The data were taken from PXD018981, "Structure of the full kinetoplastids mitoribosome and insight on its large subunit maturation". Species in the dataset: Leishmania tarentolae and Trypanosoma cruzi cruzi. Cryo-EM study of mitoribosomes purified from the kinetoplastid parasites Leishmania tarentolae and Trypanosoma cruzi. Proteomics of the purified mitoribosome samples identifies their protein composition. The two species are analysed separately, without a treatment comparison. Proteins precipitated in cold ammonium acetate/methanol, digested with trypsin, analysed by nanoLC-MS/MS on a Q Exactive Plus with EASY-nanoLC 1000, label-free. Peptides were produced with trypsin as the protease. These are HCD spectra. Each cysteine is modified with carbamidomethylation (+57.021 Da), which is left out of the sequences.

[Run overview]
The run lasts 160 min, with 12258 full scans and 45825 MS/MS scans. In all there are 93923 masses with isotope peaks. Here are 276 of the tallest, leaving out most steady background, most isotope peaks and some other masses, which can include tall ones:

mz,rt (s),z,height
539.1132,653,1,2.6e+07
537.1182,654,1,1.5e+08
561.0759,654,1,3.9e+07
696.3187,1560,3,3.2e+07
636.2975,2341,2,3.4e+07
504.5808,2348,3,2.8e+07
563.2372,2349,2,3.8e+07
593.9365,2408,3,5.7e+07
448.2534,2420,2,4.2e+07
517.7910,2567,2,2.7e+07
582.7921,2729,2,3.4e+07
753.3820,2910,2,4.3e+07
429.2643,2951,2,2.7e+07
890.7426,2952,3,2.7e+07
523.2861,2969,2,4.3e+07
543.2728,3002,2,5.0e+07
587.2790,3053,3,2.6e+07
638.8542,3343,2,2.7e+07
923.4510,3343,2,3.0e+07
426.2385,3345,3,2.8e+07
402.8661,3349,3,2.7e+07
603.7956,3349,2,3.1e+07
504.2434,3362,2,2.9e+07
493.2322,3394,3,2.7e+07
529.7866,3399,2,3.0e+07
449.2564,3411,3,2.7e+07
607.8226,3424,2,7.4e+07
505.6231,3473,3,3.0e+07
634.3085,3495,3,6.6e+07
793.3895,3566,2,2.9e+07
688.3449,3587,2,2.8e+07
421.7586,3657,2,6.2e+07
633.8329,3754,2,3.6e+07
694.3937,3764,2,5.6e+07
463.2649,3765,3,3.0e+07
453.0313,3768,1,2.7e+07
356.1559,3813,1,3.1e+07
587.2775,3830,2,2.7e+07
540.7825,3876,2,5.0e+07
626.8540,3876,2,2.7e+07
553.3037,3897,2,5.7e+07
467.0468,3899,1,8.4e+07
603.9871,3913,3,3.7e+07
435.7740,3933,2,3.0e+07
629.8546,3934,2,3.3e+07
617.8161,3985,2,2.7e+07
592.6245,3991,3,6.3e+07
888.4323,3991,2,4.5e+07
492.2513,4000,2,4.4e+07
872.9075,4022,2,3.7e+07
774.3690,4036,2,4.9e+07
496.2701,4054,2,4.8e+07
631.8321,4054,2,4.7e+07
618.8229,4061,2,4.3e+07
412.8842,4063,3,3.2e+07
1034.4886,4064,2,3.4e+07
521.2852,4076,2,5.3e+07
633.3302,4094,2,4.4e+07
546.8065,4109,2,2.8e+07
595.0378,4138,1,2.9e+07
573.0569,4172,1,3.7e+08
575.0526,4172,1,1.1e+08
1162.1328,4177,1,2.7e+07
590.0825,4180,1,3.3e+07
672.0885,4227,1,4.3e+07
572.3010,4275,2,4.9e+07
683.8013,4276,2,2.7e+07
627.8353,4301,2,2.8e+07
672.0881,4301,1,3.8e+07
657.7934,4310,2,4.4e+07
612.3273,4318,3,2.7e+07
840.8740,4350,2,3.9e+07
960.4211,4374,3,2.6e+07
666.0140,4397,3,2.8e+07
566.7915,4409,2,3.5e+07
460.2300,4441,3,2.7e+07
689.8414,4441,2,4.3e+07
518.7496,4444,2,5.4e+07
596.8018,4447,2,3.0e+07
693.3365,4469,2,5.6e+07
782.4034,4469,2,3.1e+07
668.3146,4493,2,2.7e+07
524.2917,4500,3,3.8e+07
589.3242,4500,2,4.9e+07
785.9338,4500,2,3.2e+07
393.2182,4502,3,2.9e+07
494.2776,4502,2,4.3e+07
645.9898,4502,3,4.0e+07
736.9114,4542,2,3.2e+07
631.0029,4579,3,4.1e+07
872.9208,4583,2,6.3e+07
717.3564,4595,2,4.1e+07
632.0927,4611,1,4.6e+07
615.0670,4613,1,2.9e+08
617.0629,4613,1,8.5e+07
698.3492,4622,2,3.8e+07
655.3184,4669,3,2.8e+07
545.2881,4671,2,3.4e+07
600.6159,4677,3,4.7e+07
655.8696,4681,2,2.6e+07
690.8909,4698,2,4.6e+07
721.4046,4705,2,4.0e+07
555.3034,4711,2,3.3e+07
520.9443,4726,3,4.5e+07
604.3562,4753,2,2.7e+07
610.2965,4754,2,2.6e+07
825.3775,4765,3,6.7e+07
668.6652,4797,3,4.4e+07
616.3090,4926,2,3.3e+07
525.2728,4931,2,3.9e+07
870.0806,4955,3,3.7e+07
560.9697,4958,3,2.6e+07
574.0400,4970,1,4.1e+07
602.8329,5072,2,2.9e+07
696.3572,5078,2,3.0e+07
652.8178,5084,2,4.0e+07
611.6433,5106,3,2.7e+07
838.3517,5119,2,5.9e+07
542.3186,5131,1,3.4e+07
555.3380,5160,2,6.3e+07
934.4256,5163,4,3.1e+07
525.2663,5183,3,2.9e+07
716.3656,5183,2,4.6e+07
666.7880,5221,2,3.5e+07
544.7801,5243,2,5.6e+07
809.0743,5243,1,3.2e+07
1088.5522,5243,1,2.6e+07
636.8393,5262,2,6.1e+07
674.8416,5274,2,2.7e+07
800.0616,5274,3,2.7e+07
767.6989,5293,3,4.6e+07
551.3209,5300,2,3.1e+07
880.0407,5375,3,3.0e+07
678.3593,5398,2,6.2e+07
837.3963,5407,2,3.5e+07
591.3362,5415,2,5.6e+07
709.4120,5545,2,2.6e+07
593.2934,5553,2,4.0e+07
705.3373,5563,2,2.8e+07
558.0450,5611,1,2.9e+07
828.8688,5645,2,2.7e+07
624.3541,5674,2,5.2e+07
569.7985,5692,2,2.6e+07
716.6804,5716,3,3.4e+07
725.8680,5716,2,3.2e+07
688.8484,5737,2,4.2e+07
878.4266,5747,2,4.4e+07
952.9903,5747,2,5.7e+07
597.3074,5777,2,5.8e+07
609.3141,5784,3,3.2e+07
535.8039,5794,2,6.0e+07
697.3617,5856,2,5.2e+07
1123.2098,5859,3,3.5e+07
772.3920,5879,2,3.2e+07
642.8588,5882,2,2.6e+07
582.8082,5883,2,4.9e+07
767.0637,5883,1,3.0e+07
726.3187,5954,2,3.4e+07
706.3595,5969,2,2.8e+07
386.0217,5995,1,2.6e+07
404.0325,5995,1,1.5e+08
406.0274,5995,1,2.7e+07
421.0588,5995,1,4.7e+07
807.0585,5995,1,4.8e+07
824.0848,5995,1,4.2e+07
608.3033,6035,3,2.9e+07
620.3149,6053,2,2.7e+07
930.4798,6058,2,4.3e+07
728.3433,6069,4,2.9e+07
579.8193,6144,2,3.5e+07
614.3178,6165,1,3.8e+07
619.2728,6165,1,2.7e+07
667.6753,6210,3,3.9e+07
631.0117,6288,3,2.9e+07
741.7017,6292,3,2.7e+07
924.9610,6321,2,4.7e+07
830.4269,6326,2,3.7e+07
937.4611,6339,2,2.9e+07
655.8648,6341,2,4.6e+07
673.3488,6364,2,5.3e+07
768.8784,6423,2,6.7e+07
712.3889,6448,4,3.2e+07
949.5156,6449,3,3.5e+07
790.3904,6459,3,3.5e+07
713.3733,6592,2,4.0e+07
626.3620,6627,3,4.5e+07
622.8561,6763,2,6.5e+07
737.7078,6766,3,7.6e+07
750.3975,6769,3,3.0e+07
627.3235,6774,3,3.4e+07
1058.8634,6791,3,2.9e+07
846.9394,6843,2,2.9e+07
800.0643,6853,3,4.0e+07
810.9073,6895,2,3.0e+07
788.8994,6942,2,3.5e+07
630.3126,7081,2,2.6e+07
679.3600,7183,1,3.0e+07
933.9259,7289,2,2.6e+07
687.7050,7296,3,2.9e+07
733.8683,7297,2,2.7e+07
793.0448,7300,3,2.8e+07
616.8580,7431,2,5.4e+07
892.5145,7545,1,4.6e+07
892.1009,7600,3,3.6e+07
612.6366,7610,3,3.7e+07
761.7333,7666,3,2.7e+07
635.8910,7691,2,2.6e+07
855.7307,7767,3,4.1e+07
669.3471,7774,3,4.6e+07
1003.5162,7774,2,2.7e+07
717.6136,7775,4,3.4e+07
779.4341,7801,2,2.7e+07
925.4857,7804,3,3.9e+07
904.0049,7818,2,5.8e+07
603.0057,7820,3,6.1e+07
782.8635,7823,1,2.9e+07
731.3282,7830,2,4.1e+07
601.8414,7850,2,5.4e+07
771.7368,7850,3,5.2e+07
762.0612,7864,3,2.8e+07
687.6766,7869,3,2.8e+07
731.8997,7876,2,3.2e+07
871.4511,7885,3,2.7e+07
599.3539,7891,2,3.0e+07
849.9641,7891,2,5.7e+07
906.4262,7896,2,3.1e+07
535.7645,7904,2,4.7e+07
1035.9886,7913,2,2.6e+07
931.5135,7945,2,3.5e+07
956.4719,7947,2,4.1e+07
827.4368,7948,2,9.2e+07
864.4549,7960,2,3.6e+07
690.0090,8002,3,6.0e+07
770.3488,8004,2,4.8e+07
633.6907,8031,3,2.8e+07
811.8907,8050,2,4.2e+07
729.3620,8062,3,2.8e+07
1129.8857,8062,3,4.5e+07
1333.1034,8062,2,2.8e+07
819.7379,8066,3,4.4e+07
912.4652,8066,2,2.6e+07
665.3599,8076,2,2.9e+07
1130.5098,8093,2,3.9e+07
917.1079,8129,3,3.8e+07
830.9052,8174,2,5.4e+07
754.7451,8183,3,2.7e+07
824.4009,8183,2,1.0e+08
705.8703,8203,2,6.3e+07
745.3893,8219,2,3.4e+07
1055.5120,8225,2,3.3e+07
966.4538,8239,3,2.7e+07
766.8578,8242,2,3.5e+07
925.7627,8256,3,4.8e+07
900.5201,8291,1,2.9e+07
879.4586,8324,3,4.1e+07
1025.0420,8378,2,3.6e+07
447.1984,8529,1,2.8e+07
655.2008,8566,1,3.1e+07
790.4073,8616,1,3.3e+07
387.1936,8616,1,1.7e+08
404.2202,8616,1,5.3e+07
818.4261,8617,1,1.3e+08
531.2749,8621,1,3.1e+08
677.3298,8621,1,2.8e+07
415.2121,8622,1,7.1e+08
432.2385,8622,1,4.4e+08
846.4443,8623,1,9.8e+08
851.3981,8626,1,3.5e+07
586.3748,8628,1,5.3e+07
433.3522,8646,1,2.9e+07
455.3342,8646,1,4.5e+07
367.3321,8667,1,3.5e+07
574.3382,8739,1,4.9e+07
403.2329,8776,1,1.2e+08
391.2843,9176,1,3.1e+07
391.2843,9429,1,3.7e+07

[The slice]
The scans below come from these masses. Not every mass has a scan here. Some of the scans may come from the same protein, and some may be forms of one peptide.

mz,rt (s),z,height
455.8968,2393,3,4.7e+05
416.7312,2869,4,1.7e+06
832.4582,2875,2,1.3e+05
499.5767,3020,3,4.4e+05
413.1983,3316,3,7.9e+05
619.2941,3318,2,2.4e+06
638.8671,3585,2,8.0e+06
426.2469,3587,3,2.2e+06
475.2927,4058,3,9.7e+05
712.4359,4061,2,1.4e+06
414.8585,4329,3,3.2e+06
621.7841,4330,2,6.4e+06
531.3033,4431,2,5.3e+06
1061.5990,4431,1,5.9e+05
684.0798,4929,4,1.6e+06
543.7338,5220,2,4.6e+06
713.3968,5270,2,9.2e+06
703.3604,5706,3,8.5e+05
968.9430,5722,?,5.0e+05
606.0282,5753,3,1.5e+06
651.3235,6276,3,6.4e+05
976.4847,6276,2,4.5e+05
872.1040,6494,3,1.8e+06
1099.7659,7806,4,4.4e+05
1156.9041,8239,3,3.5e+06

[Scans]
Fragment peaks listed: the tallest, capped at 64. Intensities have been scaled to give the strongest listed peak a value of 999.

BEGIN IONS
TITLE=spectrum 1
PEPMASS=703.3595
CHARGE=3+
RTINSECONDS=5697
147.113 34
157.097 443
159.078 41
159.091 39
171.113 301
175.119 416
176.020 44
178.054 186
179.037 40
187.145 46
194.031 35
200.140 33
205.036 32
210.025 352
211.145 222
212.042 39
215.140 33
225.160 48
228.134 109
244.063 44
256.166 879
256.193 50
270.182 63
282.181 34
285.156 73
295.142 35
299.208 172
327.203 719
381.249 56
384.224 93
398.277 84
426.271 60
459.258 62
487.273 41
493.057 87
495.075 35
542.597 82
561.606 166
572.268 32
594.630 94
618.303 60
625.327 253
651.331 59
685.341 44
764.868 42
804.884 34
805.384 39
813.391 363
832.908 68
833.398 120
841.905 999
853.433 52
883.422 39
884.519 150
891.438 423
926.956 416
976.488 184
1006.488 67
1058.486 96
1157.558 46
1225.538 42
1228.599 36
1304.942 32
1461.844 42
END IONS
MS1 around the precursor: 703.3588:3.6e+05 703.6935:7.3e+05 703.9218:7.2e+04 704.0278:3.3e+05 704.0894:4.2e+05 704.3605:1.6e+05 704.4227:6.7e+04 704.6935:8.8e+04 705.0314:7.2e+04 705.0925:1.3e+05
Peptide call: GVVAVGPSAKEMEIDMYRR - 0.99
From: Pentacotripeptide-repeat region of PRORP domain-containing protein (LtaPh_2017200, A0A640KET7)
Explained peaks:
* 157.10 = b2
* 159.08 = int(SA)
* 171.11 = int(VA)
* 175.12 = y1
* 200.14 = int(AK)
* 228.13 = int(AVG)
* 256.17 = b3
* 270.18 = int(VVA)
* 299.21 = a4
* 327.20 = b4
* 384.22 = int(PSAK)
* 398.28 = a5
* 426.27 = b5
* 618.30 = y16(3+)
* 625.33 = y4
* 651.33 = y17(3+)
* 764.87 = y12(2+)
* 804.88 = y13-17(2+)
* 805.38 = y13-17(2+) M+1
* 813.39 = y13(2+)
* 833.40 = y14-17(2+)
* 841.91 = y14(2+)
* 853.43 = y6
* 891.44 = y15(2+)
* 926.96 = y16(2+)
* 976.49 = y17(2+)
* 1225.54 = y9-17

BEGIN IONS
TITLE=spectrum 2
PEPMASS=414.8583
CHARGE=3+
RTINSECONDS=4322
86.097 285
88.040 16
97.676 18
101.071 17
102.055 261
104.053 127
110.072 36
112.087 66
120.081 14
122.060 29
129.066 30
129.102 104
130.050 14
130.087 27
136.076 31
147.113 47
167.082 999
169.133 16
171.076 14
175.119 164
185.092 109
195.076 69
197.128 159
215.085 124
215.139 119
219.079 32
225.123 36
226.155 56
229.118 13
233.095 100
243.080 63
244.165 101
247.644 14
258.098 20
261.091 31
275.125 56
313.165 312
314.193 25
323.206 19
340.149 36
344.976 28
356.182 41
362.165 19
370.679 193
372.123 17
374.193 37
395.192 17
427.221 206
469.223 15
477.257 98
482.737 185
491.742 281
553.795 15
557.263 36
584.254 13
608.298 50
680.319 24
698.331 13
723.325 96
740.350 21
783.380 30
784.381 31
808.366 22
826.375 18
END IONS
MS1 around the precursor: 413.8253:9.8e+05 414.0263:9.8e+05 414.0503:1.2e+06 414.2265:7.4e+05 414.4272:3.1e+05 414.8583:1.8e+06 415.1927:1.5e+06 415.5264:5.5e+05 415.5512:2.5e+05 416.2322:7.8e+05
Peptide call: EMEIDMYRR - 0.99
From: Pentacotripeptide-repeat region of PRORP domain-containing protein (LtaPh_2017200, A0A640KET7)
Explained peaks:
* 86.10 = L/I immonium
* 88.04 = D immonium
* 102.06 = a1
* 104.05 = M immonium
* 112.09 = R-17 immonium
* 136.08 = Y immonium
* 175.12 = y1
* 229.12 = int(ID)
* 233.10 = a2
* 243.08 = b2-18
* 247.64 = y3(2+)
* 261.09 = b2
* 313.17 = y4(2+)
* 314.19 = y2-17
* 362.17 = y5-17(2+)
* 370.68 = y5(2+)
* 372.12 = b3-18
* 427.22 = y6(2+)
* 477.26 = y3-17
* 482.74 = y7-18(2+)
* 491.74 = y7(2+)
* 557.26 = y8(2+)
* 608.30 = y4-17
* 723.33 = y5-17
* 740.35 = y5

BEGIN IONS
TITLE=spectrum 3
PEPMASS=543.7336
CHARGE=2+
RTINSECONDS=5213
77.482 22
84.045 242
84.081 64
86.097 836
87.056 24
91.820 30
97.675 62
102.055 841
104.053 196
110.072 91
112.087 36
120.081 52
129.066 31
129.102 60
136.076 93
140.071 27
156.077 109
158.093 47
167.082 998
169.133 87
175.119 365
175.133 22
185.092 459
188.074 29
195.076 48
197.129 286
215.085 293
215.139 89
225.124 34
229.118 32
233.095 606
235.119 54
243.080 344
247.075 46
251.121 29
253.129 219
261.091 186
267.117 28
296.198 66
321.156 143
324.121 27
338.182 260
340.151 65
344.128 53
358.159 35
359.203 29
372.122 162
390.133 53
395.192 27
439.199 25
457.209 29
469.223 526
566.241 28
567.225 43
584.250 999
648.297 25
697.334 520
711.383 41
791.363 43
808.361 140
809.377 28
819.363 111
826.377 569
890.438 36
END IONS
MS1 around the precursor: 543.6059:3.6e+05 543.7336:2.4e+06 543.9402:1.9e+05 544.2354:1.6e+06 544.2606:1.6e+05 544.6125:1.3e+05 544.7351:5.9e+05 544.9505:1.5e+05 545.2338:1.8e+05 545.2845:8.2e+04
Peptide call: EMEIDMYR - 0.50; EMELDMYR - 0.50
From: Pentacotripeptide-repeat region of PRORP domain-containing protein (LtaPh_2017200, A0A640KET7)
Explained peaks (best match):
* 84.05 = E-18 immonium
* 86.10 = L/I immonium
* 102.06 = a1
* 104.05 = M immonium
* 112.09 = R-17 immonium
* 136.08 = Y immonium
* 158.09 = y1-17
* 175.12 = y1
* 229.12 = int(ID)
* 233.10 = a2
* 243.08 = b2-18
* 247.08 = int(DM)
* 261.09 = b2
* 321.16 = y2-17
* 338.18 = y2
* 340.15 = int(EID-18)
* 358.16 = int(EID)
* 372.12 = b3-18
* 390.13 = b3
* 469.22 = y3
* 566.24 = y4-18
* 567.23 = y4-17
* 584.25 = y4
* 697.33 = y5
* 808.36 = y6-18
* 826.38 = y6

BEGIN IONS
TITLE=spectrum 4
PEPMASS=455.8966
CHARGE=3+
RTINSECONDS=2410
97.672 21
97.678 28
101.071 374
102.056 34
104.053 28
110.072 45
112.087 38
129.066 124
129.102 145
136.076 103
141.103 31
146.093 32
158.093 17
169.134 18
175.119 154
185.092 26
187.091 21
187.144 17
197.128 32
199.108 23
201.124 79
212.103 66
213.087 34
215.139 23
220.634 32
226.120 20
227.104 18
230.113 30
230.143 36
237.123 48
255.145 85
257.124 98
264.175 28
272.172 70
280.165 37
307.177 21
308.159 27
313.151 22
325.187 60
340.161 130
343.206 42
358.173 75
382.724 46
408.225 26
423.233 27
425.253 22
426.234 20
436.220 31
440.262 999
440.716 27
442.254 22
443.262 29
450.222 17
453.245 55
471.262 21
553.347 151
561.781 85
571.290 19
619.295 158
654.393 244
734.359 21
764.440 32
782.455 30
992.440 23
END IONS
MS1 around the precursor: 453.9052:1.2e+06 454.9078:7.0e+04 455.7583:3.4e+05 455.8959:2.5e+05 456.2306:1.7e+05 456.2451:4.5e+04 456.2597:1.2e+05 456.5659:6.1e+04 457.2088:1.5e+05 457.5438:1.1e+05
Peptide call: KDLEEYEQRR - 0.99
From: Uncharacterized protein (LtaPh_3654300, A0A640KW84)
Explained peaks:
* 101.07 = Q immonium
* 102.06 = E immonium
* 112.09 = R-17 immonium
* 136.08 = Y immonium
* 158.09 = y1-17
* 175.12 = y1
* 226.12 = b2-18
* 227.10 = b2-17
* 230.14 = y3(2+)
* 440.72 = y6(2+)
* 442.25 = y3-17
* 450.22 = p-17(3+)
* 561.78 = y8(2+)
* 571.29 = y4-17
* 619.30 = y9(2+)
* 734.36 = y5-17
* 992.44 = y7-17

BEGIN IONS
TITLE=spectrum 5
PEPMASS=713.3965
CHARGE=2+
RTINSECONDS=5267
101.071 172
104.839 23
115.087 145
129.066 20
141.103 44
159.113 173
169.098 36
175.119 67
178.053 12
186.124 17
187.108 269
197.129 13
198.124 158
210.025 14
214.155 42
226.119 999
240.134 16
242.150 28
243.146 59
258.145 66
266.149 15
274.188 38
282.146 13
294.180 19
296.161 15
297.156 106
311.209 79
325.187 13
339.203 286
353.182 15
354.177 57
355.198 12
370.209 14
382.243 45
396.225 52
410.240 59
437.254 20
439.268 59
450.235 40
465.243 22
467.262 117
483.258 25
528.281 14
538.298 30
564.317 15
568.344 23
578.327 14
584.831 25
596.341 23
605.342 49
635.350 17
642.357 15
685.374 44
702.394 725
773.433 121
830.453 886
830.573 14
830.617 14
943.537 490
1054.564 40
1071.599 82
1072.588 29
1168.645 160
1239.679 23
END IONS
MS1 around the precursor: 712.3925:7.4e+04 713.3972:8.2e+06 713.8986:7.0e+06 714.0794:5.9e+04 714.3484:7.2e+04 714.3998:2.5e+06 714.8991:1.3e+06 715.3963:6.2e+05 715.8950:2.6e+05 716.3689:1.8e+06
Peptide call: SVAPQIGAPPAYVR - 0.99
From: Uncharacterized protein (LtaPh_3654300, A0A640KW84)
Explained peaks:
* 101.07 = Q immonium
* 129.07 = int(GA)
* 159.11 = a2
* 169.10 = b2-18
* 175.12 = y1
* 187.11 = b2
* 198.12 = int(PQ-28)
* 214.16 = int(QI-28)
* 226.12 = int(PQ)
* 240.13 = b3-18
* 242.15 = int(QI)
* 258.15 = b3
* 266.15 = int(APP)
* 274.19 = y2
* 297.16 = int(APQ)
* 339.20 = int(PQI)
* 355.20 = b4
* 370.21 = int(QIGA)
* 396.23 = int(VAPQ)
* 410.24 = int(APQI)
* 437.25 = y3
* 465.24 = b5-18
* 467.26 = int(PQIGA)
* 483.26 = b5
* 528.28 = int(PPAYV)
* 564.32 = int(PQIGAP)
* 568.34 = a6
* 578.33 = b6-18
* 584.83 = y11(2+)
* 596.34 = b6
* 605.34 = y5
* 635.35 = b7-18
* 685.37 = y6-17
* 702.39 = y6
* 773.43 = y7
* 830.45 = y8
* 943.54 = y9
* 1054.56 = y10-17
* 1071.60 = y10
* 1168.65 = y11
* 1239.68 = y12

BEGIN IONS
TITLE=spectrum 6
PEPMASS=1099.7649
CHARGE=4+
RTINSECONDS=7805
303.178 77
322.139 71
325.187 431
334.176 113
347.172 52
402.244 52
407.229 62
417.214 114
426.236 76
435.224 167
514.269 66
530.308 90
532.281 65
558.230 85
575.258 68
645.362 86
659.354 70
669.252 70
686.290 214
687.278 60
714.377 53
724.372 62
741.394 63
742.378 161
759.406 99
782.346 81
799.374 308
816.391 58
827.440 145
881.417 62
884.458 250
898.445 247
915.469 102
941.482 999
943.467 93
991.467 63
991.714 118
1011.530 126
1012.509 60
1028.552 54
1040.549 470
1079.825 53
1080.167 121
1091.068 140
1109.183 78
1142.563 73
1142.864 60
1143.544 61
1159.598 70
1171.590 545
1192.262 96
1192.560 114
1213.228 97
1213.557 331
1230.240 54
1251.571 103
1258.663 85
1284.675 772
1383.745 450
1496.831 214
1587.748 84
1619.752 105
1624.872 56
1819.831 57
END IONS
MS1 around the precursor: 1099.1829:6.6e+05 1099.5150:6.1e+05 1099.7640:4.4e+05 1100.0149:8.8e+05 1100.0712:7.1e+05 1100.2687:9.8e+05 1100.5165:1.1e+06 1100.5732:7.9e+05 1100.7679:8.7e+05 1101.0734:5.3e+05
Peptide call: unidentified
Part of the spectrum fits: QAFNNQLVLMVGGPAEQVQR, charge 2, m/z 1100.07; its peaks: y2 303.18, b3 347.17, y3 402.24, y4 530.31, b5 575.26, y7 827.44, y8 884.46, b8 915.47, y9 941.48, b9 1028.55, y10 1040.55, b10 1159.60, y11 1171.59, b11 1258.66, y12 1284.68, y13 1383.75, y14 1496.83

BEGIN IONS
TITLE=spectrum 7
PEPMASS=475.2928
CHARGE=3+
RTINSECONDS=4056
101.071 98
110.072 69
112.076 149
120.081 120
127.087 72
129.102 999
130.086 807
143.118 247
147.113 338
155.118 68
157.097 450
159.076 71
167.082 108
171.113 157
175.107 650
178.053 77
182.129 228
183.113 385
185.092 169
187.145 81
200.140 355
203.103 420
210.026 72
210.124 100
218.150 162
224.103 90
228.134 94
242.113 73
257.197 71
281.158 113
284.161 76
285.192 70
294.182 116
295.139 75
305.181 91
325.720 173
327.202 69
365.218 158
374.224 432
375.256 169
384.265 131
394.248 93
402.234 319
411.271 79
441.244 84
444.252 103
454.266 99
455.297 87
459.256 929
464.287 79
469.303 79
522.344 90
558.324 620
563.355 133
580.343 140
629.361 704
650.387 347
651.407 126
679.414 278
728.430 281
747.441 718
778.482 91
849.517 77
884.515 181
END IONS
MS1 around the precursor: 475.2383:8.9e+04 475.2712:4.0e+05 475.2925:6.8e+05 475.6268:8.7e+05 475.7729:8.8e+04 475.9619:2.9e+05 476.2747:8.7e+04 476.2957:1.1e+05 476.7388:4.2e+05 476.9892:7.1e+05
Peptide call: QVALKGVVAVGPSAK - 0.99
From: Pentacotripeptide-repeat region of PRORP domain-containing protein (LtaPh_2017200, A0A640KET7)
Explained peaks:
* 101.07 = a1
* 129.10 = y1-18
* 130.09 = y1-17
* 143.12 = int(VA-28)
* 147.11 = y1
* 157.10 = int(GV)
* 159.08 = int(SA)
* 167.08 = int(PS-18)
* 171.11 = int(VA)
* 185.09 = int(PS)
* 200.14 = a2
* 210.12 = b2-18
* 218.15 = y2
* 224.10 = int(GPS-18)
* 228.13 = b2
* 242.11 = int(GPS)
* 281.16 = b3-18
* 285.19 = int(KGV)
* 305.18 = y3
* 327.20 = int(GVVA)
* 394.25 = b4-18
* 402.23 = y4
* 441.24 = y5-18
* 459.26 = y5
* 522.34 = b5-18
* 558.32 = y6
* 563.36 = y12(2+)
* 580.34 = b6-17
* 629.36 = y7
* 679.41 = b7-17
* 728.43 = y8
* 778.48 = b8-17
* 849.52 = b9-17
* 884.52 = y10

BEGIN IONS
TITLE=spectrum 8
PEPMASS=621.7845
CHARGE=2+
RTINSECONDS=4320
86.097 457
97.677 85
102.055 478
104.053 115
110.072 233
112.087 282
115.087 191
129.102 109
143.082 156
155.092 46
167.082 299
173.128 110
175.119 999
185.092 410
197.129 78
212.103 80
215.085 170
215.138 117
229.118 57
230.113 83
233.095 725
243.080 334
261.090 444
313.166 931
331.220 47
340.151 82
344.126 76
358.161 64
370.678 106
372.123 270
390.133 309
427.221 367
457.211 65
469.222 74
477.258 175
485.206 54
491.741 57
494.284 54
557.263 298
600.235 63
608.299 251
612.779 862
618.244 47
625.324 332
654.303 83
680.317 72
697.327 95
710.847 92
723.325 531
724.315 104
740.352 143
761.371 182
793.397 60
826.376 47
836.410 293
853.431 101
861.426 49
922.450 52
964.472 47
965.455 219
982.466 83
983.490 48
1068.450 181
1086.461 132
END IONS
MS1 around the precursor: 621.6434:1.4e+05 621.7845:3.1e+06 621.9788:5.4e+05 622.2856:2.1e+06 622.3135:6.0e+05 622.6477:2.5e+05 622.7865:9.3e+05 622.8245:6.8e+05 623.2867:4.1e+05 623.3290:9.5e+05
The same neutral mass as scan 2, at another charge and at about the same time. The peaks in common include scan 2's b2, y1, y4(2+), y5, y5(2+), y6(2+), y7(2+) and y8(2+).
Peptide call: EMEIDMYRR - 0.99
From: Pentacotripeptide-repeat region of PRORP domain-containing protein (LtaPh_2017200, A0A640KET7)
Explained peaks:
* 86.10 = L/I immonium
* 102.06 = a1
* 104.05 = M immonium
* 112.09 = R-17 immonium
* 175.12 = y1
* 229.12 = int(ID)
* 233.10 = a2
* 243.08 = b2-18
* 261.09 = b2
* 313.17 = y4(2+)
* 331.22 = y2
* 340.15 = int(EID-18)
* 358.16 = int(EID)
* 370.68 = y5(2+)
* 372.12 = b3-18
* 390.13 = b3
* 427.22 = y6(2+)
* 477.26 = y3-17
* 485.21 = b4-18
* 491.74 = y7(2+)
* 494.28 = y3
* 557.26 = y8(2+)
* 600.24 = b5-18
* 608.30 = y4-17
* 612.78 = p-18(2+)
* 618.24 = b5
* 625.32 = y4
* 723.33 = y5-17
* 740.35 = y5
* 836.41 = y6-17
* 853.43 = y6
* 964.47 = y7-18
* 965.46 = y7-17
* 1068.45 = b8

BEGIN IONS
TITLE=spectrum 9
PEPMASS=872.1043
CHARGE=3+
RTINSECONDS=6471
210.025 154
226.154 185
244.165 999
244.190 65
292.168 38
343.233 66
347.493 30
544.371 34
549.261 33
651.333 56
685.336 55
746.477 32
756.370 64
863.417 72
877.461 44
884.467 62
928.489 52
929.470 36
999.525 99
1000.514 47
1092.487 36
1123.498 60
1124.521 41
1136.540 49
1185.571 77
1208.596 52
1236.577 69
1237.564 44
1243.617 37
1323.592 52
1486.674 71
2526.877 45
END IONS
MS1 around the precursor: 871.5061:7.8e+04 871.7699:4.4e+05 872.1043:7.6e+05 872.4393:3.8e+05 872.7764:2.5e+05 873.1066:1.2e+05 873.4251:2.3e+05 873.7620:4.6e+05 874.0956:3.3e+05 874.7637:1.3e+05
Peptide call: no peptide assigned

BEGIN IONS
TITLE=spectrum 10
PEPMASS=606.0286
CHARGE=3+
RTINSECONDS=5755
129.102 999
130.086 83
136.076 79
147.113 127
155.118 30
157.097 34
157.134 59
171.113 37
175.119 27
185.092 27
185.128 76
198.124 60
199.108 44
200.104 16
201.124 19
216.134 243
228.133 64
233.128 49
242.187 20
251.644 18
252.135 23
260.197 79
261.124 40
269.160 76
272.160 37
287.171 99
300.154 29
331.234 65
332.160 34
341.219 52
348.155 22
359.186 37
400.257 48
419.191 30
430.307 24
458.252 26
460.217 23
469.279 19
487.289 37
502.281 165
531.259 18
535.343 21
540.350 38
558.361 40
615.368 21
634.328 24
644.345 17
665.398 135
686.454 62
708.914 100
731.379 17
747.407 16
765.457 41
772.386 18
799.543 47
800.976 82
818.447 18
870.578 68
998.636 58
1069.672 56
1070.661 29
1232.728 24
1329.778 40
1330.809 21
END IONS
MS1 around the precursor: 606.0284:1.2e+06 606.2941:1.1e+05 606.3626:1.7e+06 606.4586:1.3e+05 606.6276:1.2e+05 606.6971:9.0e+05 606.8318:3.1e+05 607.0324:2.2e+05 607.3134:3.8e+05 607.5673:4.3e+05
Peptide call: SKALSPYAQALKQVALK - 0.99
From: Pentacotripeptide-repeat region of PRORP domain-containing protein (LtaPh_2017200, A0A640KET7)
Explained peaks:
* 129.10 = y1-18
* 130.09 = y1-17
* 136.08 = Y immonium
* 147.11 = y1
* 157.10 = int(SP-28)
* 157.13 = int(AL-28)
* 171.11 = int(VA)
* 185.09 = int(SP)
* 185.13 = int(AL)
* 198.12 = b2-18
* 199.11 = b2-17
* 200.10 = int(AQ)
* 201.12 = int(LS)
* 216.13 = b2
* 228.13 = int(QV)
* 233.13 = int(PY-28)
* 242.19 = y2-18
* 260.20 = y2
* 261.12 = int(PY)
* 269.16 = b3-18
* 272.16 = int(ALS)
* 287.17 = b3
* 331.23 = y3
* 332.16 = int(PYA)
* 348.16 = int(SPY)
* 400.26 = b4
* 419.19 = int(SPYA)
* 460.22 = int(PYAQ)
* 469.28 = b5-18
* 487.29 = b5
* 531.26 = int(PYAQA)
* 535.34 = y10(2+)
* 558.36 = y5
* 665.40 = y12(2+)
* 686.45 = y6
* 708.91 = y13(2+)
* 747.41 = b7
* 765.46 = y14(2+)
* 799.54 = y7
* 800.98 = y15(2+)
* 818.45 = b8
* 870.58 = y8
* 998.64 = y9
* 1069.67 = y10
* 1232.73 = y11
* 1329.78 = y12

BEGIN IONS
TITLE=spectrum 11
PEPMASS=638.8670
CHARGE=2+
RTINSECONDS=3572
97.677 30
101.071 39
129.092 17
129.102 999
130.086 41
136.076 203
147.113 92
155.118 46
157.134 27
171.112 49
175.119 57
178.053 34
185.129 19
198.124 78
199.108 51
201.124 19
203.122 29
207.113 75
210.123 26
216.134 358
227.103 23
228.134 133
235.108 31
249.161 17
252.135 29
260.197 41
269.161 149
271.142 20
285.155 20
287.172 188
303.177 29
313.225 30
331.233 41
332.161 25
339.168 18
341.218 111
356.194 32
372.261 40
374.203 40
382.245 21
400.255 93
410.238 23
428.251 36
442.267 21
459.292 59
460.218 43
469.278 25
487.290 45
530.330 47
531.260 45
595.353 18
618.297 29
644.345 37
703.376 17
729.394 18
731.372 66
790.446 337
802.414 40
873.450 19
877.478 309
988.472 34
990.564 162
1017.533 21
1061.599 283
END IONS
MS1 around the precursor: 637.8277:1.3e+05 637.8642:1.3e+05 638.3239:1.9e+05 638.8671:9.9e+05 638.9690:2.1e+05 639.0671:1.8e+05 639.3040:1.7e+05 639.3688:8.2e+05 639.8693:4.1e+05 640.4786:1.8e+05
Relative to scan 10, the neutral mass is about 539.34 Da lighter. Recurring here: that scan's b2, b3, b4, b5, y1, y2 and y3. Shifted by that mass: that scan's y9 to 459.29 (y4 here), y10 to 530.33 (y5 here), y12 to 790.45 (y7 here).
Peptide call: SKALSPYAQALK - 0.99
From: Pentacotripeptide-repeat region of PRORP domain-containing protein (LtaPh_2017200, A0A640KET7)
Explained peaks:
* 101.07 = Q immonium
* 129.10 = y1-18
* 130.09 = y1-17
* 136.08 = Y immonium
* 147.11 = y1
* 157.13 = int(AL-28)
* 185.13 = int(AL)
* 198.12 = b2-18
* 199.11 = b2-17
* 201.12 = int(LS)
* 207.11 = int(YA-28)
* 216.13 = b2
* 235.11 = int(YA)
* 260.20 = y2
* 269.16 = b3-18
* 271.14 = int(AQA)
* 287.17 = b3
* 313.23 = y3-18
* 331.23 = y3
* 332.16 = int(PYA)
* 372.26 = a4
* 374.20 = b7(2+)
* 382.25 = b4-18
* 400.26 = b4
* 442.27 = y4-17
* 459.29 = y4
* 460.22 = int(PYAQ)
* 469.28 = b5-18
* 487.29 = b5
* 530.33 = y5
* 531.26 = int(PYAQA)
* 595.35 = y11(2+)
* 644.35 = int(PYAQAL)
* 729.39 = b7-18
* 790.45 = y7
* 877.48 = y8
* 990.56 = y9
* 1017.53 = b10
* 1061.60 = y10

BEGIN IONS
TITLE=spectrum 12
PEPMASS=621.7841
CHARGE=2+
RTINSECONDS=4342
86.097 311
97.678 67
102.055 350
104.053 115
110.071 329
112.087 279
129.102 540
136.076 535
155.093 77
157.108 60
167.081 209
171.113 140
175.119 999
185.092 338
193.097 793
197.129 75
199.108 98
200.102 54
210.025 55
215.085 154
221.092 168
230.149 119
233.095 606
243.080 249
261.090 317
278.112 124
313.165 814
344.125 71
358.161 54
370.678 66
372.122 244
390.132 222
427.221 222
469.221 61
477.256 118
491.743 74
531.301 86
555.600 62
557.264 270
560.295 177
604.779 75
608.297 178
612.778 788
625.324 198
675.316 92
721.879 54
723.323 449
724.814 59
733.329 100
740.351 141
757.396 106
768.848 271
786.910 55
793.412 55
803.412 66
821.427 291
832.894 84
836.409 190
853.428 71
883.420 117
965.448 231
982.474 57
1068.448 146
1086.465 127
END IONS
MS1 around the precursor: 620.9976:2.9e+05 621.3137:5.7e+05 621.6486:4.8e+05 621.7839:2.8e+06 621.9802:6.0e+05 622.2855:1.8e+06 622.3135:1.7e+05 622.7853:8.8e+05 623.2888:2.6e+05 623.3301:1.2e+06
Same neutral mass as scan 2, in a different charge state and at about the same time. The peaks in common include scan 2's b2, y1, y4(2+), y5, y5(2+), y6(2+), y7(2+) and y8(2+).
Peptide call: EMEIDMYRR - 0.99
From: Pentacotripeptide-repeat region of PRORP domain-containing protein (LtaPh_2017200, A0A640KET7)
Explained peaks:
* 86.10 = L/I immonium
* 102.06 = a1
* 104.05 = M immonium
* 112.09 = R-17 immonium
* 136.08 = Y immonium
* 157.11 = y1-18
* 175.12 = y1
* 233.10 = a2
* 243.08 = b2-18
* 261.09 = b2
* 313.17 = y4(2+)
* 358.16 = int(EID)
* 370.68 = y5(2+)
* 372.12 = b3-18
* 390.13 = b3
* 427.22 = y6(2+)
* 477.26 = y3-17
* 491.74 = y7(2+)
* 557.26 = y8(2+)
* 608.30 = y4-17
* 612.78 = p-18(2+)
* 625.32 = y4
* 723.32 = y5-17
* 740.35 = y5
* 836.41 = y6-17
* 853.43 = y6
* 965.45 = y7-17
* 982.47 = y7
* 1068.45 = b8

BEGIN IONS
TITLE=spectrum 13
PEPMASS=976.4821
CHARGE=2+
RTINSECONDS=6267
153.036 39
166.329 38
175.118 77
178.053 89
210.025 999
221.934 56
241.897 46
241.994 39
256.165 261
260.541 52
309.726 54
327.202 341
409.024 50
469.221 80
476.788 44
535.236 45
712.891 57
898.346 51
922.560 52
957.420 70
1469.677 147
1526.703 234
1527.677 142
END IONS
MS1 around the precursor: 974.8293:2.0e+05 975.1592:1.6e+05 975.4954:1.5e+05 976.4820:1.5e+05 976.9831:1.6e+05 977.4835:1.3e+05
Relative to scan 1, this peptide measures about 156.11 Da lighter. Recurring here: that scan's b3, b4 and y1. Moved by the same mass: scan 1's y4 to 469.22 (y3 here).
Peptide call: GVVAVGPSAKEMEIDMYR - 0.90
From: Pentacotripeptide-repeat region of PRORP domain-containing protein (LtaPh_2017200, A0A640KET7)
Explained peaks:
* 175.12 = y1
* 256.17 = b3
* 327.20 = b4
* 469.22 = y3
* 957.42 = y7
* 1469.68 = y12
* 1526.70 = y13

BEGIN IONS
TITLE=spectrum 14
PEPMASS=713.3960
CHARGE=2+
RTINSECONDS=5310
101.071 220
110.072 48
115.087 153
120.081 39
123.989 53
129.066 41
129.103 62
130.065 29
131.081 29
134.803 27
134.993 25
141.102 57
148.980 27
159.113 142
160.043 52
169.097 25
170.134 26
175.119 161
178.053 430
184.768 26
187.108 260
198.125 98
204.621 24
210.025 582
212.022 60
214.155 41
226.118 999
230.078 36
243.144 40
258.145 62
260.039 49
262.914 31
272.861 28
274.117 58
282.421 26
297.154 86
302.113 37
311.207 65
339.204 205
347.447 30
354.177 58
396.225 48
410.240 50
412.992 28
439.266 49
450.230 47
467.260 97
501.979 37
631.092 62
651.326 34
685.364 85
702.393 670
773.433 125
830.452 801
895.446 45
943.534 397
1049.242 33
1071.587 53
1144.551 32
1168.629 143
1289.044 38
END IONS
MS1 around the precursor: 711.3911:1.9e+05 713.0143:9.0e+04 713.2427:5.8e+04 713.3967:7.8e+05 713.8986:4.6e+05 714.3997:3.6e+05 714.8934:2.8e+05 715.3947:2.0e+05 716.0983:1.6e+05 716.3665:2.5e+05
Same precursor as scan 5. The peaks in common include that scan's b2, b3, y1, y6, y7, y8, y9 and y10.
Peptide call: SVAPQIGAPPAYVR - 0.99
From: Uncharacterized protein (LtaPh_3654300, A0A640KW84)
Explained peaks:
* 101.07 = Q immonium
* 159.11 = a2
* 169.10 = b2-18
* 175.12 = y1
* 187.11 = b2
* 226.12 = int(GAP)
* 258.15 = b3
* 297.15 = int(APQ)
* 339.20 = int(PQI)
* 396.23 = int(VAPQ)
* 410.24 = int(APQI)
* 467.26 = int(PQIGA)
* 685.36 = y6-17
* 702.39 = y6
* 773.43 = y7
* 830.45 = y8
* 943.53 = y9
* 1071.59 = y10

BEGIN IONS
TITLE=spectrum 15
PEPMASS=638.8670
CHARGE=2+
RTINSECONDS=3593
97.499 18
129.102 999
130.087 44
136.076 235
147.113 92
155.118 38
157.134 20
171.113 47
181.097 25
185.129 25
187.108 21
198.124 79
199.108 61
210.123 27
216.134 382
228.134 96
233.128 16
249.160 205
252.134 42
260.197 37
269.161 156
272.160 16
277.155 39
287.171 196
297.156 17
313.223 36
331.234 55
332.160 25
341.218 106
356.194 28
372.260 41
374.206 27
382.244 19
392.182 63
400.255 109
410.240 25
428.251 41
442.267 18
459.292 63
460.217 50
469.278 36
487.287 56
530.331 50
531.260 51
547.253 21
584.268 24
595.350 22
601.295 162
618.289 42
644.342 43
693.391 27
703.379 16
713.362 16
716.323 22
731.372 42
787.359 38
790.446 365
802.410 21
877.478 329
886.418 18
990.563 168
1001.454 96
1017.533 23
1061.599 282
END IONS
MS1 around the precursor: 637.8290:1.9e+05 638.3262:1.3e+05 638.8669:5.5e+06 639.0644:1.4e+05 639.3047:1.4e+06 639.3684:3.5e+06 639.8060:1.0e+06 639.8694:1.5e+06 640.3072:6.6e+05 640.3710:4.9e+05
The same precursor as scan 11 and at about the same time. Shared peaks include that scan's y3, y4, y5, y7, y8, y9, y10 and y11(2+).
Peptide call: SKALSPYAQALK - 0.99
From: Pentacotripeptide-repeat region of PRORP domain-containing protein (LtaPh_2017200, A0A640KET7)
Explained peaks:
* 129.10 = y1-18
* 130.09 = y1-17
* 136.08 = Y immonium
* 147.11 = y1
* 157.13 = int(AL-28)
* 185.13 = int(AL)
* 198.12 = b2-18
* 199.11 = b2-17
* 216.13 = b2
* 260.20 = y2
* 269.16 = b3-18
* 272.16 = int(ALS)
* 287.17 = b3
* 313.22 = y3-18
* 331.23 = y3
* 332.16 = int(PYA)
* 372.26 = a4
* 374.21 = b7(2+)
* 382.24 = b4-18
* 400.26 = b4
* 442.27 = y4-17
* 459.29 = y4
* 460.22 = int(PYAQ)
* 469.28 = b5-18
* 487.29 = b5
* 530.33 = y5
* 531.26 = int(PYAQA)
* 595.35 = y11(2+)
* 644.34 = int(PYAQAL)
* 693.39 = y6
* 790.45 = y7
* 877.48 = y8
* 990.56 = y9
* 1017.53 = b10
* 1061.60 = y10
Another precursor seems to contribute: YIDVADPNNEK, charge 2, m/z 639.30; its peaks: b2 277.16, b3 392.18, y5 601.30, y6 716.32, y7 787.36, y9 1001.45

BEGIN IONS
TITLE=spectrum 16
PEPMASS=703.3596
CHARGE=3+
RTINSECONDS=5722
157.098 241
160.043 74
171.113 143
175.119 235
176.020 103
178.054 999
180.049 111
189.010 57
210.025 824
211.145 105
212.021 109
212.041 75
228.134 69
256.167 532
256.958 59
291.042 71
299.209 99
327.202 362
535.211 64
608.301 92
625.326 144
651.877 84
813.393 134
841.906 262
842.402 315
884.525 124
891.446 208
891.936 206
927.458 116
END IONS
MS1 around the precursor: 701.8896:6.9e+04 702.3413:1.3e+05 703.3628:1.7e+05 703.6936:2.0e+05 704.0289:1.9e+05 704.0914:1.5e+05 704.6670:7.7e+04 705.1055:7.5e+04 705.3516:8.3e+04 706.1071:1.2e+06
The same precursor as scan 1 and at about the same time. Recurring here: scan 1's b2, b3, b4, y1, y4, y13(2+), y14(2+) and y15(2+).
Peptide call: GVVAVGPSAKEMEIDMYRR - 0.90
From: Pentacotripeptide-repeat region of PRORP domain-containing protein (LtaPh_2017200, A0A640KET7)
Explained peaks:
* 157.10 = b2
* 175.12 = y1
* 228.13 = int(AVG)
* 256.17 = b3
* 299.21 = a4
* 327.20 = b4
* 608.30 = y4-17
* 625.33 = y4
* 813.39 = y13(2+)
* 841.91 = y14(2+)
* 842.40 = y14(2+) M+1
* 891.45 = y15(2+)

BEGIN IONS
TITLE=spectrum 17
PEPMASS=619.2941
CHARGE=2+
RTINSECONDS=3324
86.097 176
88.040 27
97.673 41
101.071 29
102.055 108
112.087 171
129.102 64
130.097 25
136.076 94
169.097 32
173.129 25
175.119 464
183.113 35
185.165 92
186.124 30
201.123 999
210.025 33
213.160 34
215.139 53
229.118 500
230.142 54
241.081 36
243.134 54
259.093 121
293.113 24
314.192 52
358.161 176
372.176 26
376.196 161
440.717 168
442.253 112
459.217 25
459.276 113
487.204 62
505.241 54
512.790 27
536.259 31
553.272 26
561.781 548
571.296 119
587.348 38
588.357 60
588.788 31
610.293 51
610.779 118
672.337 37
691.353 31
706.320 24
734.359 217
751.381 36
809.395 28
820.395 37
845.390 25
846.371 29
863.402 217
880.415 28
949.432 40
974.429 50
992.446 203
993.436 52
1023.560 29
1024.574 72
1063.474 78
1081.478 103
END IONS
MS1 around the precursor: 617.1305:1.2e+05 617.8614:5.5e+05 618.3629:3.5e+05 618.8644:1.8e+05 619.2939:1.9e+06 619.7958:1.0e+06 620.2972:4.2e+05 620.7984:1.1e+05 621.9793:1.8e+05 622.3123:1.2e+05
Compared with scan 4, this peptide measures about 128.09 Da lighter. Shared peaks include scan 4's y1, y6(2+) and y8(2+).
Peptide call: DLEEYEQRR - 0.99
From: Uncharacterized protein (LtaPh_3654300, A0A640KW84)
Explained peaks:
* 86.10 = L/I immonium
* 88.04 = a1
* 101.07 = Q immonium
* 102.06 = E immonium
* 112.09 = R-17 immonium
* 136.08 = Y immonium
* 175.12 = y1
* 201.12 = a2
* 215.14 = int(LE-28)
* 229.12 = b2
* 241.08 = int(EE-18)
* 243.13 = int(LE)
* 259.09 = int(EE)
* 293.11 = int(EY)
* 314.19 = y2-17
* 358.16 = b3
* 372.18 = int(LEE)
* 376.20 = y5(2+)
* 440.72 = y6(2+)
* 442.25 = y3-17
* 459.28 = y3
* 487.20 = b4
* 505.24 = y7(2+)
* 553.27 = y8-17(2+)
* 561.78 = y8(2+)
* 571.30 = y4-17
* 610.29 = p-18(2+)
* 610.78 = p-17(2+)
* 734.36 = y5-17
* 751.38 = y5
* 863.40 = y6-17
* 992.45 = y7-17
* 1063.47 = b8

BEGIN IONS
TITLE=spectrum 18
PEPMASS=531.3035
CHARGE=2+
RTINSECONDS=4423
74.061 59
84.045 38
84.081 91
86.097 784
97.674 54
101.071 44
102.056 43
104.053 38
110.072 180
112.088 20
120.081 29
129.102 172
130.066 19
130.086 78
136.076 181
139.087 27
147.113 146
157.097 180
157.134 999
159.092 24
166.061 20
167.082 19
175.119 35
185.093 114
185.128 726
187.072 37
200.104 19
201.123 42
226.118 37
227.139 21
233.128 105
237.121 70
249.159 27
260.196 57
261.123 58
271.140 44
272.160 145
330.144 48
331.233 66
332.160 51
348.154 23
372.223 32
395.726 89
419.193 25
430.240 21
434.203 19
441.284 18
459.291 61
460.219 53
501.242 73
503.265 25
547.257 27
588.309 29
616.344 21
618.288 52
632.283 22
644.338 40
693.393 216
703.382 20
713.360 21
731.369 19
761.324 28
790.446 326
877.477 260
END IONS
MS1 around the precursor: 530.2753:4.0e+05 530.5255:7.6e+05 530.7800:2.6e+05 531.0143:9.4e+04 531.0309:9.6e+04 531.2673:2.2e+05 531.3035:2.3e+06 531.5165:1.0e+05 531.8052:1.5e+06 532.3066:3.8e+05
Compared with scan 11, this peptide measures about 215.13 Da lighter. Shared peaks include scan 11's y1, y2, y3, y4, y7 and y8. Shifted by that mass: scan 11's b4 to 185.13 (b2 here), b5 to 272.16 (b3 here).
Peptide call: ALSPYAQALK - 0.99
From: Pentacotripeptide-repeat region of PRORP domain-containing protein (LtaPh_2017200, A0A640KET7)
Explained peaks:
* 84.05 = Q-17 immonium
* 84.08 = K-17 immonium
* 86.10 = L/I immonium
* 101.07 = Q immonium
* 129.10 = y1-18
* 130.09 = y1-17
* 136.08 = Y immonium
* 147.11 = y1
* 157.10 = int(SP-28)
* 157.13 = a2
* 167.08 = int(SP-18)
* 185.09 = int(SP)
* 185.13 = b2
* 200.10 = int(AQ)
* 201.12 = int(LS)
* 233.13 = int(PY-28)
* 260.20 = y2
* 261.12 = int(PY)
* 271.14 = int(AQA)
* 272.16 = b3
* 330.14 = int(SPY-18)
* 331.23 = y3
* 332.16 = int(PYA)
* 348.15 = int(SPY)
* 395.73 = y7(2+)
* 419.19 = int(SPYA)
* 430.24 = y8-18(2+)
* 434.20 = int(YAQA)
* 441.28 = y4-18
* 459.29 = y4
* 460.22 = int(PYAQ)
* 644.34 = int(PYAQAL)
* 693.39 = y6
* 703.38 = a7
* 713.36 = b7-18
* 731.37 = b7
* 790.45 = y7
* 877.48 = y8

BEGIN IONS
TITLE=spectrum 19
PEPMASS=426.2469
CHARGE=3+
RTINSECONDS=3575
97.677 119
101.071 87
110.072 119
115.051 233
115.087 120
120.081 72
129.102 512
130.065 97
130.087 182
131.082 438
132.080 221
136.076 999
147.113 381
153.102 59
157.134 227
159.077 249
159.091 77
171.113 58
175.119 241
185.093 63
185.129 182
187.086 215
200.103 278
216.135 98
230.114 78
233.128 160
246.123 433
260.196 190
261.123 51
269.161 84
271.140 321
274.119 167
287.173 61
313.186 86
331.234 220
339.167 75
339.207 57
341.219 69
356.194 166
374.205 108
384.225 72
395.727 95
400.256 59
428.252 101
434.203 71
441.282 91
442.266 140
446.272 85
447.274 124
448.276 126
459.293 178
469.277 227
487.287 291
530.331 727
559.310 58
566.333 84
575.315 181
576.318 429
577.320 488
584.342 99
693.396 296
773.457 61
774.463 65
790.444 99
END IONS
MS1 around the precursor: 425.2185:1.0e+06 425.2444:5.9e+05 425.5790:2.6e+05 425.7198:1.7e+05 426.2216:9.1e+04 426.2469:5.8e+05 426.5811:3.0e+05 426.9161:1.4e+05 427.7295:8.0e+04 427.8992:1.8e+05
The same neutral mass as scan 11, at another charge and at about the same time. Recurring here: scan 11's b5, b7(2+), y1, y2, y3, y4, y5 and y7.
Peptide call: SKALSPYAQALK - 0.99
From: Pentacotripeptide-repeat region of PRORP domain-containing protein (LtaPh_2017200, A0A640KET7)
Explained peaks:
* 101.07 = Q immonium
* 129.10 = y1-18
* 130.09 = y1-17
* 136.08 = Y immonium
* 147.11 = y1
* 216.14 = b2
* 260.20 = y2
* 269.16 = b3-18
* 271.14 = int(AQA)
* 287.17 = b3
* 313.19 = int(QAL)
* 331.23 = y3
* 374.21 = b7(2+)
* 384.23 = int(AQAL)
* 395.73 = y7(2+)
* 400.26 = b4
* 434.20 = int(YAQA)
* 441.28 = y4-18
* 442.27 = y4-17
* 459.29 = y4
* 469.28 = b5-18
* 487.29 = b5
* 530.33 = y5
* 566.33 = b6-18
* 584.34 = b6
* 693.40 = y6
* 790.44 = y7

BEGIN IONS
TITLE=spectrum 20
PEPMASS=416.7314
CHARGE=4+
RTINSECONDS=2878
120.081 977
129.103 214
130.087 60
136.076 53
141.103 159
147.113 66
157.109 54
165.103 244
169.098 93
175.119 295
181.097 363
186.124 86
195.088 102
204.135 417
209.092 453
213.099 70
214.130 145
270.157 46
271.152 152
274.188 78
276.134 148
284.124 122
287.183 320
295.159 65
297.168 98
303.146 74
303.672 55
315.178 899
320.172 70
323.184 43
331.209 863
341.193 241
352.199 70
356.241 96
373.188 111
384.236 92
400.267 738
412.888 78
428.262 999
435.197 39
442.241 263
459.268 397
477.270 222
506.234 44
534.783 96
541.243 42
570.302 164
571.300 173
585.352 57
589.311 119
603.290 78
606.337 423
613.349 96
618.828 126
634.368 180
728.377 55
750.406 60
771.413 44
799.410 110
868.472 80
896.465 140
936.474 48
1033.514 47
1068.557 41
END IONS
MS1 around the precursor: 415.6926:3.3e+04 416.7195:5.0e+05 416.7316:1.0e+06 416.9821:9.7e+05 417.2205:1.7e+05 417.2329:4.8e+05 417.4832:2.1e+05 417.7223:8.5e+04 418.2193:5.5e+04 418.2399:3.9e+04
Peptide call: RGTLPADYRPPVHGK - 0.99
From: Pentacotripeptide-repeat region of PRORP domain-containing protein (LtaPh_2017200, A0A640KET7)
Explained peaks:
* 129.10 = y1-18
* 130.09 = y1-17
* 136.08 = Y immonium
* 147.11 = y1
* 186.12 = y2-18
* 204.14 = y2
* 214.13 = b2
* 284.12 = int(PAD)
* 287.18 = a3
* 297.17 = b3-18
* 315.18 = b3
* 323.18 = y3-18
* 341.19 = y3
* 400.27 = a4
* 412.89 = y11(3+)
* 428.26 = b4
* 435.20 = int(DYR)
* 477.27 = y8(2+)
* 506.23 = int(ADYR)
* 534.78 = y9(2+)
* 570.30 = y10(2+)
* 603.29 = int(PADYR)
* 618.83 = y11(2+)
* 634.37 = y6
* 1068.56 = y9

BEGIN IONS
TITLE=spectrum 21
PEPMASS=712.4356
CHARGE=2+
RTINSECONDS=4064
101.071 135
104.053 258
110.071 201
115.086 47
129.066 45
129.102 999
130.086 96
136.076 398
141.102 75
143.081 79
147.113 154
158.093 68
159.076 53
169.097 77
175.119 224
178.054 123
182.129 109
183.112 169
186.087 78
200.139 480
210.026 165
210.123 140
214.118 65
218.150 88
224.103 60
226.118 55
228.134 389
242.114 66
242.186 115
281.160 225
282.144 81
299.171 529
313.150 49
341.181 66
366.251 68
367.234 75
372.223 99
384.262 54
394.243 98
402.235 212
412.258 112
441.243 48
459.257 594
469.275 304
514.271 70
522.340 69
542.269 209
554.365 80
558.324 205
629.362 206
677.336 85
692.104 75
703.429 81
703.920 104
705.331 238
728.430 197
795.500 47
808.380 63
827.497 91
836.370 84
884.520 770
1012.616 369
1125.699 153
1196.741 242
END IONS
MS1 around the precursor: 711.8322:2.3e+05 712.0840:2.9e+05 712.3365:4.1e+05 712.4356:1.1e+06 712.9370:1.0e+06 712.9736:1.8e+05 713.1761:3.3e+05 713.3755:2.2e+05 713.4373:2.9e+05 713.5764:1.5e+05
Same neutral mass as scan 7, in a different charge state and at about the same time. The peaks in common include that scan's y1, y2, y4, y5, y6, y7, y8 and y10.
Peptide call: QVALKGVVAVGPSAK - 0.99
From: Pentacotripeptide-repeat region of PRORP domain-containing protein (LtaPh_2017200, A0A640KET7)
Explained peaks:
* 101.07 = a1
* 129.10 = y1-18
* 130.09 = y1-17
* 147.11 = y1
* 159.08 = int(SA)
* 200.14 = a2
* 210.12 = b2-18
* 218.15 = y2
* 224.10 = int(GPS-18)
* 228.13 = b2
* 242.11 = int(GPS)
* 242.19 = int(LK)
* 281.16 = b3-18
* 282.14 = b3-17
* 299.17 = b3
* 313.15 = int(GPSA)
* 341.18 = int(VGPS)
* 384.26 = a4
* 394.24 = b4-18
* 402.24 = y4
* 412.26 = b4
* 441.24 = y5-18
* 459.26 = y5
* 522.34 = b5-18
* 558.32 = y6
* 629.36 = y7
* 703.43 = p-18(2+)
* 703.92 = p-17(2+)
* 728.43 = y8
* 827.50 = y9
* 884.52 = y10
* 1012.62 = y11
* 1125.70 = y12
* 1196.74 = y13

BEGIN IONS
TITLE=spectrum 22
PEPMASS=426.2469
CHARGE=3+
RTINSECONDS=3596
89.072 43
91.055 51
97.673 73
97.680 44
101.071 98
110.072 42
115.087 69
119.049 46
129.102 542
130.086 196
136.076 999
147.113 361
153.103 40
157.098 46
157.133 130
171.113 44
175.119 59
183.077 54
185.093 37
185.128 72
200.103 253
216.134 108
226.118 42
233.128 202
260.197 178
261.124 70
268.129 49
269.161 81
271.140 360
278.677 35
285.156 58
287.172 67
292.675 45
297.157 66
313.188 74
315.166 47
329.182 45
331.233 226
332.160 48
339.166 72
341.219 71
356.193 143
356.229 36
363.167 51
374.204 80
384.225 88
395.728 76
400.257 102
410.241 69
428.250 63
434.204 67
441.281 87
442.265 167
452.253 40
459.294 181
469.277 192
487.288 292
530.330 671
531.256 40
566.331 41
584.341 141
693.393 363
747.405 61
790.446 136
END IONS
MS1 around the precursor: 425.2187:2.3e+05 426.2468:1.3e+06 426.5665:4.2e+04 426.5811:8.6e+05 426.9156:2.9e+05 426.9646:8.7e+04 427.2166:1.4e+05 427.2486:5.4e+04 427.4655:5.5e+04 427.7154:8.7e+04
Same precursor as scan 19 and at about the same time. Recurring here: scan 19's y1, y2, y3, y4, y5, y6, y7 and y7(2+).
Peptide call: SKALSPYAQALK - 0.99
From: Pentacotripeptide-repeat region of PRORP domain-containing protein (LtaPh_2017200, A0A640KET7)
Explained peaks:
* 101.07 = Q immonium
* 129.10 = y1-18
* 130.09 = y1-17
* 136.08 = Y immonium
* 147.11 = y1
* 157.10 = int(SP-28)
* 157.13 = int(AL-28)
* 185.09 = int(SP)
* 185.13 = int(AL)
* 200.10 = int(AQ)
* 216.13 = b2
* 233.13 = int(PY-28)
* 260.20 = y2
* 261.12 = int(PY)
* 269.16 = b3-18
* 271.14 = int(AQA)
* 287.17 = b3
* 292.68 = b6(2+)
* 313.19 = int(QAL)
* 331.23 = y3
* 332.16 = int(PYA)
* 363.17 = int(YAQ)
* 374.20 = b7(2+)
* 384.23 = int(AQAL)
* 395.73 = y7(2+)
* 400.26 = b4
* 434.20 = int(YAQA)
* 441.28 = y4-18
* 442.27 = y4-17
* 459.29 = y4
* 469.28 = b5-18
* 487.29 = b5
* 530.33 = y5
* 531.26 = int(PYAQA)
* 566.33 = b6-18
* 584.34 = b6
* 693.39 = y6
* 747.41 = b7
* 790.45 = y7

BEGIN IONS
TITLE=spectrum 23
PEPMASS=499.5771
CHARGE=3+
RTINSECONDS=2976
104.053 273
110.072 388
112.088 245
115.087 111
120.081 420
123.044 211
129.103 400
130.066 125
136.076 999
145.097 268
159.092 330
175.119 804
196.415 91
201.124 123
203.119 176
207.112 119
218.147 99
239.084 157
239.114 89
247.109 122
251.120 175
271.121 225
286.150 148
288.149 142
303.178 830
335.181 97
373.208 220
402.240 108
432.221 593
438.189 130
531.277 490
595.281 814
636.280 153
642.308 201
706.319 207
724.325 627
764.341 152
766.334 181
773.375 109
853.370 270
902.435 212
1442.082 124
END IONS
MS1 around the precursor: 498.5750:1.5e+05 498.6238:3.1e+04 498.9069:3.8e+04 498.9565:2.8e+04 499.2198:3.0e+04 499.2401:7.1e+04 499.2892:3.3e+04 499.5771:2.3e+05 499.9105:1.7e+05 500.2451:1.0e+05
Peptide call: MRKDLEEYEQR - 0.99
From: Uncharacterized protein (LtaPh_3654300, A0A640KW84)
Explained peaks:
* 104.05 = M immonium
* 112.09 = R-17 immonium
* 136.08 = Y immonium
* 175.12 = y1
* 271.12 = b2-17
* 286.15 = y2-17
* 288.15 = b2
* 303.18 = y2
* 432.22 = y3
* 531.28 = b4
* 595.28 = y4
* 706.32 = y5-18
* 724.33 = y5
* 853.37 = y6
* 902.44 = b7

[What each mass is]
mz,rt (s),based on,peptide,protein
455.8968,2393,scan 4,KDLEEYEQRR,Uncharacterized protein (A0A640KW84)
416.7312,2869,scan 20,RGTLPADYRPPVHGK,Pentacotripeptide-repeat region of PRORP domain-containing protein (A0A640KET7)
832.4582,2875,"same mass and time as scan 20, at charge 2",RGTLPADYRPPVHGK,Pentacotripeptide-repeat region of PRORP domain-containing protein (A0A640KET7)
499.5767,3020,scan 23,MRKDLEEYEQR,Uncharacterized protein (A0A640KW84)
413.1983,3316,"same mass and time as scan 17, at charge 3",DLEEYEQRR,Uncharacterized protein (A0A640KW84)
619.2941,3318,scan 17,DLEEYEQRR,Uncharacterized protein (A0A640KW84)
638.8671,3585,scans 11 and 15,SKALSPYAQALK,Pentacotripeptide-repeat region of PRORP domain-containing protein (A0A640KET7)
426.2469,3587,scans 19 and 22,SKALSPYAQALK,Pentacotripeptide-repeat region of PRORP domain-containing protein (A0A640KET7)
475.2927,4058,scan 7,QVALKGVVAVGPSAK,Pentacotripeptide-repeat region of PRORP domain-containing protein (A0A640KET7)
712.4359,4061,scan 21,QVALKGVVAVGPSAK,Pentacotripeptide-repeat region of PRORP domain-containing protein (A0A640KET7)
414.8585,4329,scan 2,EMEIDMYRR,Pentacotripeptide-repeat region of PRORP domain-containing protein (A0A640KET7)
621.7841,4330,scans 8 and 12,EMEIDMYRR,Pentacotripeptide-repeat region of PRORP domain-containing protein (A0A640KET7)
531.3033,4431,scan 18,ALSPYAQALK,Pentacotripeptide-repeat region of PRORP domain-containing protein (A0A640KET7)
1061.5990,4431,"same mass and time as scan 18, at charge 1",ALSPYAQALK,Pentacotripeptide-repeat region of PRORP domain-containing protein (A0A640KET7)
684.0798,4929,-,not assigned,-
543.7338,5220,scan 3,EMEIDMYR (I or L uncertain),Pentacotripeptide-repeat region of PRORP domain-containing protein (A0A640KET7)
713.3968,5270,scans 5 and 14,SVAPQIGAPPAYVR,Uncharacterized protein (A0A640KW84)
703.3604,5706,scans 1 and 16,GVVAVGPSAKEMEIDMYRR,Pentacotripeptide-repeat region of PRORP domain-containing protein (A0A640KET7)
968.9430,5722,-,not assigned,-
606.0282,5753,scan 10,SKALSPYAQALKQVALK,Pentacotripeptide-repeat region of PRORP domain-containing protein (A0A640KET7)
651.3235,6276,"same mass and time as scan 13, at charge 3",GVVAVGPSAKEMEIDMYR,Pentacotripeptide-repeat region of PRORP domain-containing protein (A0A640KET7)
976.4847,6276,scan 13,GVVAVGPSAKEMEIDMYR,Pentacotripeptide-repeat region of PRORP domain-containing protein (A0A640KET7)
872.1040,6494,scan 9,not assigned,-
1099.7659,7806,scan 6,not assigned,-
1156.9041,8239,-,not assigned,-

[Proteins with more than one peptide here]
- Scans 1, 2, 3, 7, 8, 10, 11, 12, 13, 15, 16, 18, 19, 20, 21 and 22: 9 peptides of Pentacotripeptide-repeat region of PRORP domain-containing protein (LtaPh_2017200, A0A640KET7). These scans cover residues 10-59 of its 1018 residues.
- Scans 4, 5, 14, 17 and 23: 4 peptides of Uncharacterized protein (LtaPh_3654300, A0A640KW84). These scans cover residues 329-340 and 358-371 of its 371 residues.